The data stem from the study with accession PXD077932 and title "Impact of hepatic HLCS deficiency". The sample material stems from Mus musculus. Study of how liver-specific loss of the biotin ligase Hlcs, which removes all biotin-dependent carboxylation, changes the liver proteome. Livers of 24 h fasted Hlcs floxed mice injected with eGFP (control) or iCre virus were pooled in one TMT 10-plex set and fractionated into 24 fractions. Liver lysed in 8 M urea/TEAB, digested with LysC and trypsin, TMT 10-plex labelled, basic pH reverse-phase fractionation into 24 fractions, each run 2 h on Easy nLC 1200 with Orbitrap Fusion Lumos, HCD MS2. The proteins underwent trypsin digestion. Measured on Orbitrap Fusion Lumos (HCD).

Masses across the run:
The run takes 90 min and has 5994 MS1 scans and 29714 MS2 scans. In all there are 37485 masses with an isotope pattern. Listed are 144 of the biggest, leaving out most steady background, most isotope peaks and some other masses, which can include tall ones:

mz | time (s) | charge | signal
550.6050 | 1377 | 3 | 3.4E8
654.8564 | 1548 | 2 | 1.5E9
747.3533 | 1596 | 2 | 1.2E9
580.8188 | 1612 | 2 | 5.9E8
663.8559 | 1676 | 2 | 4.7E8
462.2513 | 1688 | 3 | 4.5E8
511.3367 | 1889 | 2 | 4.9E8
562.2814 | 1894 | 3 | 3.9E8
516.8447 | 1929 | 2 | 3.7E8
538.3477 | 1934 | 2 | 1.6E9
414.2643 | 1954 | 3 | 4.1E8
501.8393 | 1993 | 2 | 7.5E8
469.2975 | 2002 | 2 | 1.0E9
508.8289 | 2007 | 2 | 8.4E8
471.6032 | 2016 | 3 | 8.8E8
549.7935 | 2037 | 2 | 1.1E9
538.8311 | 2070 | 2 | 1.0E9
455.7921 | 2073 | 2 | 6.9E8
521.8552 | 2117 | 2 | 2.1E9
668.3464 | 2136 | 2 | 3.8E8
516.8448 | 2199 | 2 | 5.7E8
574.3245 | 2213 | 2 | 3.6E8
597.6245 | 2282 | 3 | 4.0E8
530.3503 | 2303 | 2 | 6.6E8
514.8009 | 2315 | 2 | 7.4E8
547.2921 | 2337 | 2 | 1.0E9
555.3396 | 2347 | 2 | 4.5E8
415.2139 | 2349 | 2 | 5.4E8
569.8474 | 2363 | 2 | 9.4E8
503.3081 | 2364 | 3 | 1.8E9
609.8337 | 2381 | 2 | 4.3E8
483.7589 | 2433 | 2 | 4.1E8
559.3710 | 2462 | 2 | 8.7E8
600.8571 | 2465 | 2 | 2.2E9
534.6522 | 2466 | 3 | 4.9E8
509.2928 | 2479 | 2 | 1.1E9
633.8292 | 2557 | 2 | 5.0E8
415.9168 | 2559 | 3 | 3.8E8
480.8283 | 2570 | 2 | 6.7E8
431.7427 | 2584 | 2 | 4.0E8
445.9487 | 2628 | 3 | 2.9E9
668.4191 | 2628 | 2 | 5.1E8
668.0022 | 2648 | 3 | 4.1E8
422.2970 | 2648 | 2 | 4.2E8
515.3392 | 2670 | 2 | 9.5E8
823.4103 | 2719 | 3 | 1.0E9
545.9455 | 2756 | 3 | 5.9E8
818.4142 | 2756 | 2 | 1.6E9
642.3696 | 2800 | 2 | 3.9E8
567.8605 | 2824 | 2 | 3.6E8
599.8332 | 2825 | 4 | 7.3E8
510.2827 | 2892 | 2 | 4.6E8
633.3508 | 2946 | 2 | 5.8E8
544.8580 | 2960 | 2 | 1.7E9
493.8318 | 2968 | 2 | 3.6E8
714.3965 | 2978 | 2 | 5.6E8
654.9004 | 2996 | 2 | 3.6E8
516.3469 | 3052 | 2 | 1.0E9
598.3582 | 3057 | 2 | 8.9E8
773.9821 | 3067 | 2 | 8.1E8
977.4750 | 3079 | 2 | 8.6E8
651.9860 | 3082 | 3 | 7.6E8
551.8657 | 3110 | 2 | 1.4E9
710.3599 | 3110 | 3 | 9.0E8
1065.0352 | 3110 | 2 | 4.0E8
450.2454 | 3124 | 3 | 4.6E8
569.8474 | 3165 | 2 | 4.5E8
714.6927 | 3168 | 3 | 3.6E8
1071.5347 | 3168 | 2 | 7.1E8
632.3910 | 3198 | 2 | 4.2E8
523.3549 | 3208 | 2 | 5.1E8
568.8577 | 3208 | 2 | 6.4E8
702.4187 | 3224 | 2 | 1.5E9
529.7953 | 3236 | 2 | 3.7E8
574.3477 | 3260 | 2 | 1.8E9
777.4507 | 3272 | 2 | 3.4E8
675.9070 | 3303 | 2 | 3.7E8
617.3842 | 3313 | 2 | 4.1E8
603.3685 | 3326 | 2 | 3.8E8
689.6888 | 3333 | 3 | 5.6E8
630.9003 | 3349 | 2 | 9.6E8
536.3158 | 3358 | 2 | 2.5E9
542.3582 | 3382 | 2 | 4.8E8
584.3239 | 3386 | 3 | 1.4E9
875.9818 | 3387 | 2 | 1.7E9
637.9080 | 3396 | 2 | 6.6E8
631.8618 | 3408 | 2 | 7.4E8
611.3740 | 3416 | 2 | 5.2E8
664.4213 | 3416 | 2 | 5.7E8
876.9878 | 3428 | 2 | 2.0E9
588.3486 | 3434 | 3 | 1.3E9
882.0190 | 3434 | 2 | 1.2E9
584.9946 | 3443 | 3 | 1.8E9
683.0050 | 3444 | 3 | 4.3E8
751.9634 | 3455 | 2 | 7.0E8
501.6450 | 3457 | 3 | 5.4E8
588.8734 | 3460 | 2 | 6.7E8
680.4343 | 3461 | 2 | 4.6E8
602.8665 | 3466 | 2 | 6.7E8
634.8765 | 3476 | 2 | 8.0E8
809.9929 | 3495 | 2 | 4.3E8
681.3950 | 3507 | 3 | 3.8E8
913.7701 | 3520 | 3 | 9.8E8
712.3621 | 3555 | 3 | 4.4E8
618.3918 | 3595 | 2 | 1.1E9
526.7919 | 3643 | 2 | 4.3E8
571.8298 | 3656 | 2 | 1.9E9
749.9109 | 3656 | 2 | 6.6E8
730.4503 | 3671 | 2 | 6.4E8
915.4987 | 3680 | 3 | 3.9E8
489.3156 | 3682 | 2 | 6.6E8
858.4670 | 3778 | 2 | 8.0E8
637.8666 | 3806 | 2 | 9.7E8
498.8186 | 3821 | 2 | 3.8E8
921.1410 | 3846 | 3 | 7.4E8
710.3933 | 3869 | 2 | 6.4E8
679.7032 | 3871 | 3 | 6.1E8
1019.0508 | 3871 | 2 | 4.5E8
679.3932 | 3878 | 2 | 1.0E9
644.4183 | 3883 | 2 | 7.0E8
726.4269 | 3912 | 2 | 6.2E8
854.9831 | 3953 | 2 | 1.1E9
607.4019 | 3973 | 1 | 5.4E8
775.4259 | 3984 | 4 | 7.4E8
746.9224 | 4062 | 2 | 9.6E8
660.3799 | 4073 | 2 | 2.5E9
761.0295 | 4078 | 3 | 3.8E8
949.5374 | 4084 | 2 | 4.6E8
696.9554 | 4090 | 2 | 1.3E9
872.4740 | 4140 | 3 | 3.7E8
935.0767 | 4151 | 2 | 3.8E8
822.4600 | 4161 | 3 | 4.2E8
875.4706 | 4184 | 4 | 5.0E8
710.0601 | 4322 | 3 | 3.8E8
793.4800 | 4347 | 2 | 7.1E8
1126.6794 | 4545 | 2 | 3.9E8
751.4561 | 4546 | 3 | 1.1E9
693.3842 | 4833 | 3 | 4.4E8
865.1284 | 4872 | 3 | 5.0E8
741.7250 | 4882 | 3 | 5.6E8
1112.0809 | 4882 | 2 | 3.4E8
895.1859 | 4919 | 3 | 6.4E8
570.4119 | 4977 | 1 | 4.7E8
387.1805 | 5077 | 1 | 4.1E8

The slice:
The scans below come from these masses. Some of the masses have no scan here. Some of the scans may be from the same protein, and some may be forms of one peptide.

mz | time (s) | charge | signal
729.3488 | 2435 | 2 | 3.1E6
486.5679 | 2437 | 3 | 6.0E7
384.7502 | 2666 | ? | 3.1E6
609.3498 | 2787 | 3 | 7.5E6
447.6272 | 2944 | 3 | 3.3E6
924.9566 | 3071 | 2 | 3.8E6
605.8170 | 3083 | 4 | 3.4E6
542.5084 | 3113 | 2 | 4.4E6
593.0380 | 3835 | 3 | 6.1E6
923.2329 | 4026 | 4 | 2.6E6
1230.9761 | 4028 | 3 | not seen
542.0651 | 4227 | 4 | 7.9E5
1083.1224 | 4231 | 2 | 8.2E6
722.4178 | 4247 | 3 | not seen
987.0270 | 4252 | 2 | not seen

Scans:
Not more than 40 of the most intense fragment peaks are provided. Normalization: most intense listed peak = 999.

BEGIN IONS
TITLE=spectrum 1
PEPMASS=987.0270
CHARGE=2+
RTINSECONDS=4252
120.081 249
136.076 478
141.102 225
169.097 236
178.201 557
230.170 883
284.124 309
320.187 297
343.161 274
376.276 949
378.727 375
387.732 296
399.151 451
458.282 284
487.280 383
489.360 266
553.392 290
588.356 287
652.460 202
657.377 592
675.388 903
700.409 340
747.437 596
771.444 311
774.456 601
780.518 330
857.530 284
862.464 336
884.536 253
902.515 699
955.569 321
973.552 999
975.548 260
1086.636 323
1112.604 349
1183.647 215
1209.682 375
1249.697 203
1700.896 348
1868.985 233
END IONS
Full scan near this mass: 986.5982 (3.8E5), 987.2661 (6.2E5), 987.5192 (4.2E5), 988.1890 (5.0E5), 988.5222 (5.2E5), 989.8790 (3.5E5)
Candidate peptides: {"VNEM(ox)IIGGGMAFTFLK(tmt)": 0.65, "VNEMIIGGGM(ox)AFTFLK(tmt)": 0.10}
Source protein: Phosphoglycerate kinase 1 (Pgk1, P09411), if the peptide is right
Ion assignments under the best match: 376.276 y1 | 489.360 y2 | 884.536 y5 | 955.569 y6 | 1086.636 y7 | 343.161 b3 | 1183.647 y9-NH3 | 120.081 imm. F | 230.170 cleaved tag

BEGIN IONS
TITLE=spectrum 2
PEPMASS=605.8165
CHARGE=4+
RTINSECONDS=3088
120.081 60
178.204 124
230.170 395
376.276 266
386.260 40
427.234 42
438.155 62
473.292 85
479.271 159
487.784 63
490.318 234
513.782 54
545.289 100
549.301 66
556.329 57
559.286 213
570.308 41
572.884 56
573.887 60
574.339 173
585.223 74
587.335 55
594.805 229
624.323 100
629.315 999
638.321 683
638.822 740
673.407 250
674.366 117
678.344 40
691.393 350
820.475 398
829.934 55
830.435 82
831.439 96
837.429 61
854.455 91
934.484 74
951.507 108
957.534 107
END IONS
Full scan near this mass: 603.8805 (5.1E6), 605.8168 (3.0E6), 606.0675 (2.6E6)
Candidate peptides: {"(tmt)-GVSTVFHC(cam)ASPPPYSNNK(tmt)": 0.99}
Source protein: Sterol-4-alpha-carboxylate 3-dehydrogenase, decarboxylating (Nsdhl, Q9R1J0)
Ion assignments: 376.276 y1 | 490.318 y2 | 691.393 y4 | 854.455 y5 | 951.507 y6 | 386.260 b2 | 473.292 b3 | 574.339 b4 | 673.407 b5 | 820.475 b6 | 957.534 b7 | 479.271 b7++ | 559.286 b8++ | 594.805 b9++ | 638.321 b10++ | 587.335 y3-NH3 | 674.366 y4-NH3 | 837.429 y5-NH3 | 934.484 y6-NH3 | 556.329 b4-H2O | 629.315 b10-H2O++ | 120.081 imm. F | 230.170 cleaved tag | 638.822 b10++ M+1

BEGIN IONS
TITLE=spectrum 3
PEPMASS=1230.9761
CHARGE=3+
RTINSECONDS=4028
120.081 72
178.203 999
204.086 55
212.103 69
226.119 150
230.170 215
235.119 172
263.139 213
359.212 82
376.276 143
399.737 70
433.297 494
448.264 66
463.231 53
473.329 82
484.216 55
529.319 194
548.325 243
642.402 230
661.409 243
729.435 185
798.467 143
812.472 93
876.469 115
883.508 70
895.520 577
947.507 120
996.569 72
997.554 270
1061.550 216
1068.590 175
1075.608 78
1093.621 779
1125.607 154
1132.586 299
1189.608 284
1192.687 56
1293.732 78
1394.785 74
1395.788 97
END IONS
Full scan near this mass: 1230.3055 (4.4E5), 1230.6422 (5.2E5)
Candidate peptides: {"(tmt)-EGLLSM(ox)ANAGPNTNGSQFFITTVPTPHLDGK(tmt) with an M+2 precursor": 0.95}
Source protein: Peptidyl-prolyl cis-trans isomerase D (Ppid, Q9CR16)
Ion assignments: 376.276 y1 | 433.297 y2 | 548.325 y3 | 661.409 y4 | 798.467 y5 | 399.737 y5++ | 895.520 y6 | 448.264 y6++ | 996.569 y7 | 1093.621 y8 | 1192.687 y9 | 1293.732 y10 | 1394.785 y11 | 359.212 b1 | 529.319 b3 | 642.402 b4 | 729.435 b5 | 876.469 b6 | 947.507 b7 | 1061.550 b8 | 1132.586 b9 | 1189.608 b10 | 1075.608 y8-H2O | 812.472 b6-CH4SO | 883.508 b7-CH4SO | 997.554 b8-CH4SO | 1068.590 b9-CH4SO | 1125.607 b10-CH4SO | 212.103 PN internal | 226.119 AGP internal | 235.119 PH internal | 463.231 PHLD internal | 484.216 PNTNG internal | 120.081 imm. F | 230.170 cleaved tag | 1395.788 y11 M+1

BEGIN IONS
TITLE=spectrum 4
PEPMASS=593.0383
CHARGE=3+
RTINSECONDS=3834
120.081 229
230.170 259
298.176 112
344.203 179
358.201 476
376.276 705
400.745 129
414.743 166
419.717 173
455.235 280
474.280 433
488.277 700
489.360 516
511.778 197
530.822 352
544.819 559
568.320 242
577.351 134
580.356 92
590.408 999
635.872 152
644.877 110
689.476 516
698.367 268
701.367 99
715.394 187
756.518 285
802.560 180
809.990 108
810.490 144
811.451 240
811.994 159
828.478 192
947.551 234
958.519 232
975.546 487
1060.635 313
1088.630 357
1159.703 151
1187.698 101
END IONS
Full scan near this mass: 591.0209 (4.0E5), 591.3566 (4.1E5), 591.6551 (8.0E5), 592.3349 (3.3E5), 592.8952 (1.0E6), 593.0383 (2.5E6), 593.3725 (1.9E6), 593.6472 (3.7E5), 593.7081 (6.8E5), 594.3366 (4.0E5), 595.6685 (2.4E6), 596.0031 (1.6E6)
Candidate peptides: {"(tmt)-AREEIFLVTLK(tmt)": 0.99}
Source protein: Zinc-alpha-2-glycoprotein (Azgp1, Q64726)
Ion assignments: 376.276 y1 | 489.360 y2 | 590.408 y3 | 689.476 y4 | 802.560 y5 | 715.394 b4 | 358.201 b4++ | 828.478 b5 | 414.743 b5++ | 975.546 b6 | 488.277 b6++ | 1088.630 b7 | 544.819 b7++ | 1187.698 b8 | 644.877 b9++ | 698.367 b4-NH3 | 811.451 b5-NH3 | 958.519 b6-NH3 | 635.872 b9-H2O++ | 947.551 a6 | 1060.635 a7 | 1159.703 a8 | 120.081 imm. F | 230.170 cleaved tag

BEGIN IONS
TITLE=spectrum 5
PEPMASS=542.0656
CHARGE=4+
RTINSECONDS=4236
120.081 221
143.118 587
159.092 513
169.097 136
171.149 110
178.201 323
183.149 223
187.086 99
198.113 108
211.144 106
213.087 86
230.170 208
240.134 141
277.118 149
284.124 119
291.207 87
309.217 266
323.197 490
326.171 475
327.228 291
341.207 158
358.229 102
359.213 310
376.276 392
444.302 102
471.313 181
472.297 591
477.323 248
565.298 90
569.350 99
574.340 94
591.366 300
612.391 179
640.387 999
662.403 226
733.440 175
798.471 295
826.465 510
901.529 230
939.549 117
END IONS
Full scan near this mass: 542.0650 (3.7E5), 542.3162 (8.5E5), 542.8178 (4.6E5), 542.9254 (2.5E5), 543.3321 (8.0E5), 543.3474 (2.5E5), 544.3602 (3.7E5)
Candidate peptides: {"(tmt)-EIPAWIPLDPAAANTK(tmt)": 0.99}
Source protein: Zinc-alpha-2-glycoprotein (Azgp1, Q64726)
Ion assignments: 376.276 y1 | 477.323 y2 | 591.366 y3 | 662.403 y4 | 733.440 y5 | 901.529 y7 | 359.213 b1 | 472.297 b2 | 569.350 b3 | 640.387 b4 | 826.465 b5 | 939.549 b6 | 574.340 y3-NH3 | 444.302 a2 | 612.391 a4 | 798.471 a5 | 169.097 PA internal | 183.149 IP-CO internal | 211.144 IP internal | 213.087 DP internal | 240.134 PAA internal | 284.124 DPA internal | 326.171 PLD internal | 565.298 PLDPAA internal | 159.092 imm. W | 230.170 cleaved tag

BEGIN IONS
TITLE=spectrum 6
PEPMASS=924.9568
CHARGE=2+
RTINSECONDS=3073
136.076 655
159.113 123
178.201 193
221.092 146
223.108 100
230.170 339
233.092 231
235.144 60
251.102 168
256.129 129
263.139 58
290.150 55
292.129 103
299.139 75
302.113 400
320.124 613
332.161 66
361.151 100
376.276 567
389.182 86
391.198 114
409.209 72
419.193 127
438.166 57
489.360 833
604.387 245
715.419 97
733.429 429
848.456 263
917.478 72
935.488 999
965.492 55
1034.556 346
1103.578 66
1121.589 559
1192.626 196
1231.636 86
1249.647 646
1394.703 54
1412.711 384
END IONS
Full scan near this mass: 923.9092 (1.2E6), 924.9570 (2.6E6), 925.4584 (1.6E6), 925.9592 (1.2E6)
Candidate peptides: {"YSSVYGASVSDEDLK(tmt)": 0.99}
Source protein: MICOS complex subunit Mic19 (Chchd3, Q9CRB9)
Ion assignments: 376.276 y1 | 489.360 y2 | 604.387 y3 | 733.429 y4 | 848.456 y5 | 935.488 y6 | 1034.556 y7 | 1121.589 y8 | 1192.626 y9 | 1249.647 y10 | 1412.711 y11 | 251.102 b2 | 715.419 y4-H2O | 917.478 y6-H2O | 1103.578 y8-H2O | 1231.636 y10-H2O | 1394.703 y11-H2O | 233.092 b2-H2O | 320.124 b3-H2O | 419.193 b4-H2O | 223.108 a2 | 221.092 YG internal | 235.144 VY-CO internal | 263.139 VY internal | 292.129 YGA internal | 391.198 VYGA internal | 136.076 imm. Y | 230.170 cleaved tag

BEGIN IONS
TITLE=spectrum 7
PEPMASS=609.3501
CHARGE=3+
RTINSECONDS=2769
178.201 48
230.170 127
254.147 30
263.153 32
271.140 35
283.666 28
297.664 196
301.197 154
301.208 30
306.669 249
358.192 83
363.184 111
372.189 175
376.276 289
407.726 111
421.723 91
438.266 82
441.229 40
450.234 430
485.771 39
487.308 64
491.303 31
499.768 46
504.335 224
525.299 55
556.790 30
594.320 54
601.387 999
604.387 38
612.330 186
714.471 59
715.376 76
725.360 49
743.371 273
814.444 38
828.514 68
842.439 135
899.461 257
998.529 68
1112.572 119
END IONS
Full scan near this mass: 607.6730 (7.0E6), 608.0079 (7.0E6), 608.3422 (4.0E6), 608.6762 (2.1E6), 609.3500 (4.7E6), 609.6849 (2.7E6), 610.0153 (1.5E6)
Candidate peptides: {"(tmt)-AHSSMVGVNLPQK(tmt)": 0.99}
Source protein: Phosphoglycerate kinase 1 (Pgk1, P09411)
Ion assignments: 376.276 y1 | 504.335 y2 | 601.387 y3 | 301.197 y3++ | 714.471 y4 | 828.514 y5 | 301.208 b1 | 438.266 b2 | 525.299 b3 | 263.153 b3++ | 612.330 b4 | 306.669 b4++ | 743.371 b5 | 372.189 b5++ | 842.439 b6 | 421.723 b6++ | 899.461 b7 | 450.234 b7++ | 998.529 b8 | 499.768 b8++ | 1112.572 b9 | 556.790 b9++ | 487.308 y2-NH3 | 254.147 b3-H2O++ | 594.320 b4-H2O | 297.664 b4-H2O++ | 725.360 b5-H2O | 363.184 b5-H2O++ | 441.229 b7-H2O++ | 715.376 a5 | 814.444 a6 | 271.140 GVN internal | 230.170 cleaved tag

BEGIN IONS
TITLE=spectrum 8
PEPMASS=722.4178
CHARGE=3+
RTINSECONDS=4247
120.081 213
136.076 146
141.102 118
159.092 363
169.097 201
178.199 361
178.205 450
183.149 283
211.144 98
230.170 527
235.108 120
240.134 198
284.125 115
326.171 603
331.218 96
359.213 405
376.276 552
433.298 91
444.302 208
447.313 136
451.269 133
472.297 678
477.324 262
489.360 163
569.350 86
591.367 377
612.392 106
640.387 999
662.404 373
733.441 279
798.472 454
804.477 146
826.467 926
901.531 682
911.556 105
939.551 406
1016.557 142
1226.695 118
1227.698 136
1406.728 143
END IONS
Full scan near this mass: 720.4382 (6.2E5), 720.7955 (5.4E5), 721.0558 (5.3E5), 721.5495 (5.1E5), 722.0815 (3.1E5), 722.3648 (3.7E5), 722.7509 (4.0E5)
Same neutral mass as scan 5, at another charge and at about the same time. Shared peaks include that scan's b5, b6, y1, y2, y3, y4, y5 and y7.
Candidate peptides: {"(tmt)-EIPAWIPLDPAAANTK(tmt)": 0.99}
Source protein: Zinc-alpha-2-glycoprotein (Azgp1, Q64726)
Ion assignments: 376.276 y1 | 477.324 y2 | 591.367 y3 | 662.404 y4 | 733.441 y5 | 804.477 y6 | 901.531 y7 | 451.269 y7++ | 1016.557 y8 | 1226.695 y10 | 359.213 b1 | 472.297 b2 | 569.350 b3 | 640.387 b4 | 826.467 b5 | 939.551 b6 | 331.218 a1 | 444.302 a2 | 612.392 a4 | 798.472 a5 | 911.556 a6 | 141.102 PA-CO internal | 169.097 PA internal | 183.149 IP-CO internal | 211.144 IP internal | 240.134 PAA internal | 284.125 DPA internal | 326.171 PLD internal | 159.092 imm. W | 230.170 cleaved tag | 1227.698 y10 M+1

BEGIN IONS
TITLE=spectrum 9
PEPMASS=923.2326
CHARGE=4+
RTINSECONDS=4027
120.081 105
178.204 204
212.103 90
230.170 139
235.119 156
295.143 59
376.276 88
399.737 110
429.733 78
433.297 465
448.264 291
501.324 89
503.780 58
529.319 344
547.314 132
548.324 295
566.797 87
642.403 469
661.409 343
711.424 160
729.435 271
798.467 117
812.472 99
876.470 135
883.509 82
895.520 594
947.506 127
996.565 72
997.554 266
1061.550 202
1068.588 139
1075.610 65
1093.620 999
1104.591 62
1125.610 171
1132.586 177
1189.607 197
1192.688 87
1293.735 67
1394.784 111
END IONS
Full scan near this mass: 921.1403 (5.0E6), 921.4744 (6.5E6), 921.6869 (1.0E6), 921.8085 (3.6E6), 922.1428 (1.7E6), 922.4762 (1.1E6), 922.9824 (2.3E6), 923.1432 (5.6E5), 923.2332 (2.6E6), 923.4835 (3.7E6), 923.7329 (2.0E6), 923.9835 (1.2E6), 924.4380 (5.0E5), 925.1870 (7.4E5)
Candidate peptides: {"(tmt)-EGLLSM(ox)ANAGPNTNGSQFFITTVPTPHLDGK(tmt) with an M+1 precursor": 0.95}
Source protein: Peptidyl-prolyl cis-trans isomerase D (Ppid, Q9CR16)
Ion assignments: 376.276 y1 | 433.297 y2 | 548.324 y3 | 661.409 y4 | 798.467 y5 | 399.737 y5++ | 895.520 y6 | 448.264 y6++ | 996.565 y7 | 1093.620 y8 | 547.314 y8++ | 1192.688 y9 | 1293.735 y10 | 1394.784 y11 | 529.319 b3 | 642.403 b4 | 729.435 b5 | 876.470 b6 | 947.506 b7 | 1061.550 b8 | 1132.586 b9 | 1189.607 b10 | 1075.610 y8-H2O | 711.424 b5-H2O | 812.472 b6-CH4SO | 883.509 b7-CH4SO | 997.554 b8-CH4SO | 1068.588 b9-CH4SO | 1125.610 b10-CH4SO | 501.324 a3 | 1104.591 a9 | 212.103 PN internal | 235.119 PH internal | 295.143 FF internal | 120.081 imm. F | 230.170 cleaved tag

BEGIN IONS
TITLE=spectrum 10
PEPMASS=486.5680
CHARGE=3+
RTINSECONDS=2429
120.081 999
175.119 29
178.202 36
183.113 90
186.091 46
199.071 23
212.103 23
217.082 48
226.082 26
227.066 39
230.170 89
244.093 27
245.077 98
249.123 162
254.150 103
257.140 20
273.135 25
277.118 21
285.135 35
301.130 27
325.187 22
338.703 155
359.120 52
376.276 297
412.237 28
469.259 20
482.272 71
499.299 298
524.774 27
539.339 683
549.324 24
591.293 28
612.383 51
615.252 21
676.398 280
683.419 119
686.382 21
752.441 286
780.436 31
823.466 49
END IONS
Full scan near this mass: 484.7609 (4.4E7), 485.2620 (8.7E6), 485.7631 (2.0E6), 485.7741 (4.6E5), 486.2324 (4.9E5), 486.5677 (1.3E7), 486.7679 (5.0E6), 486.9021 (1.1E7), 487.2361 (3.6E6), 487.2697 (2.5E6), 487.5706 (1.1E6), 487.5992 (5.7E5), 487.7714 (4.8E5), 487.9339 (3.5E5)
Candidate peptides: {"FEDENFHYK(tmt)": 0.99}
Source protein: Peptidyl-prolyl cis-trans isomerase D (Ppid, Q9CR16)
Ion assignments: 376.276 y1 | 539.339 y2 | 676.398 y3 | 338.703 y3++ | 823.466 y4 | 412.237 y4++ | 469.259 y5++ | 591.293 y7++ | 277.118 b2 | 524.774 y6-H2O++ | 249.123 a2 | 217.082 ED-CO internal | 226.082 EN-H2O internal | 227.066 ED-H2O internal | 244.093 EN internal | 245.077 ED internal | 257.140 FH-CO internal | 273.135 HY-CO internal | 285.135 FH internal | 301.130 HY internal | 359.120 DEN internal | 120.081 imm. F | 230.170 cleaved tag

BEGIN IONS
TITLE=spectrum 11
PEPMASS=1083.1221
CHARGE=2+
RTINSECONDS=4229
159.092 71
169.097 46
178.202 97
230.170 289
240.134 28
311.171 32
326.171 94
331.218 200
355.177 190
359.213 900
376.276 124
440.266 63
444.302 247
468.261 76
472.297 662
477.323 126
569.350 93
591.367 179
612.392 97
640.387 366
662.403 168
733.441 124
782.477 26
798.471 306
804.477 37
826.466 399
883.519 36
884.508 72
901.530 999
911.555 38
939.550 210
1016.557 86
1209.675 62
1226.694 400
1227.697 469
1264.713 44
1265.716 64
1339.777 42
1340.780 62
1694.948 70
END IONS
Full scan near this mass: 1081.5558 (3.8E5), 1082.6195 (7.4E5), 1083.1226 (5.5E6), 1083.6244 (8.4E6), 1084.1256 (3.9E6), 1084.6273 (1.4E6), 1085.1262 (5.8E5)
Same neutral mass as scan 8, in a different charge state and at about the same time. Recurring here: scan 8's y2, y3, y4, y5, y6, y7, y8 and y10.
Candidate peptides: {"(tmt)-EIPAWIPLDPAAANTK(tmt)": 0.99}
Source protein: Zinc-alpha-2-glycoprotein (Azgp1, Q64726)
Ion assignments: 376.276 y1 | 477.323 y2 | 591.367 y3 | 662.403 y4 | 733.441 y5 | 804.477 y6 | 901.530 y7 | 1016.557 y8 | 1226.694 y10 | 1339.777 y11 | 359.213 b1 | 472.297 b2 | 569.350 b3 | 640.387 b4 | 826.466 b5 | 939.550 b6 | 1264.713 b9 | 883.519 y7-H2O | 884.508 y7-NH3 | 1209.675 y10-NH3 | 331.218 a1 | 444.302 a2 | 612.392 a4 | 798.471 a5 | 911.555 a6 | 169.097 PA internal | 240.134 PAA internal | 311.171 PAAA internal | 326.171 PLD internal | 355.177 PAW internal | 468.261 IPAW internal | 159.092 imm. W | 230.170 cleaved tag | 1227.697 y10 M+1 | 1265.716 b9 M+1 | 1340.780 y11 M+1

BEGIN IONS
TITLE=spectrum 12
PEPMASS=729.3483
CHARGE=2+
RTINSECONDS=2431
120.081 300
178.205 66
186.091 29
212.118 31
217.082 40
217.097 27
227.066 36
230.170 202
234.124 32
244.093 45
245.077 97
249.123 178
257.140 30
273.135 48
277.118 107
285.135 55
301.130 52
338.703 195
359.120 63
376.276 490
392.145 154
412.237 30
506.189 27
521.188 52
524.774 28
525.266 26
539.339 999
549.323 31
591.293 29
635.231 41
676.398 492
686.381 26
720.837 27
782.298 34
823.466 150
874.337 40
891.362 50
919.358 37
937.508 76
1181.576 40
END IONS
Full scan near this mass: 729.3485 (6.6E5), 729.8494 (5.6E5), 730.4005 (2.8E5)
The same neutral mass as scan 10, in a different charge state and at about the same time. Shared peaks include that scan's b2, y1, y2, y3, y4, y4++ and y7++.
Candidate peptides: {"FEDENFHYK(tmt)": 0.99}
Source protein: Peptidyl-prolyl cis-trans isomerase D (Ppid, Q9CR16)
Ion assignments: 376.276 y1 | 539.339 y2 | 676.398 y3 | 823.466 y4 | 412.237 y4++ | 937.508 y5 | 1181.576 y7 | 591.293 y7++ | 277.118 b2 | 392.145 b3 | 521.188 b4 | 635.231 b5 | 782.298 b6 | 919.358 b7 | 524.774 y6-H2O++ | 525.266 y6-NH3++ | 249.123 a2 | 891.362 a7 | 720.837 precursor-NH3++ | 217.082 ED-CO internal | 227.066 ED-H2O internal | 244.093 EN internal | 245.077 ED internal | 257.140 FH-CO internal | 273.135 HY-CO internal | 285.135 FH internal | 301.130 HY internal | 359.120 DEN internal | 506.189 DENF internal | 120.081 imm. F | 230.170 cleaved tag

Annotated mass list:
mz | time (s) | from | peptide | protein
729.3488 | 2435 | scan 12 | FEDENFHYK(tmt) | Ppid
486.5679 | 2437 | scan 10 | FEDENFHYK(tmt) | Ppid
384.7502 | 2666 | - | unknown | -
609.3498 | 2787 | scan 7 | (tmt)-AHSSMVGVNLPQK(tmt) | Pgk1
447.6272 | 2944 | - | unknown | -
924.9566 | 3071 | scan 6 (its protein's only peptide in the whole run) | YSSVYGASVSDEDLK(tmt) | Chchd3 (rests on one peptide)
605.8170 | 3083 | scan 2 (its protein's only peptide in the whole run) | (tmt)-GVSTVFHC(cam)ASPPPYSNNK(tmt) | Nsdhl (rests on one peptide)
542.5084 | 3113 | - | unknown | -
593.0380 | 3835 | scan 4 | (tmt)-AREEIFLVTLK(tmt) | Azgp1
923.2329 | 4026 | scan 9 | (tmt)-EGLLSM(ox)ANAGPNTNGSQFFITTVPTPHLDGK(tmt) with an M+1 precursor | Ppid
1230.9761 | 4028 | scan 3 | (tmt)-EGLLSM(ox)ANAGPNTNGSQFFITTVPTPHLDGK(tmt) with an M+2 precursor | Ppid
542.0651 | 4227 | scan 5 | (tmt)-EIPAWIPLDPAAANTK(tmt) | Azgp1
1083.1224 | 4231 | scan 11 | (tmt)-EIPAWIPLDPAAANTK(tmt) | Azgp1
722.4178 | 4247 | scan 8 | (tmt)-EIPAWIPLDPAAANTK(tmt) | Azgp1
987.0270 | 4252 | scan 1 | VNEM(ox)IIGGGMAFTFLK(tmt) (uncertain) | Pgk1, if the peptide is right

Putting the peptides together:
- Scans 3, 9, 10 and 12: 2 peptides of Peptidyl-prolyl cis-trans isomerase D (Ppid, Q9CR16). These scans cover residues 103-111 and 115-145 of its 370 residues.
- Scans 4, 5, 8 and 11: 2 peptides of Zinc-alpha-2-glycoprotein (Azgp1, Q64726). These scans cover residues 87-97 and 145-160 of its 307 residues.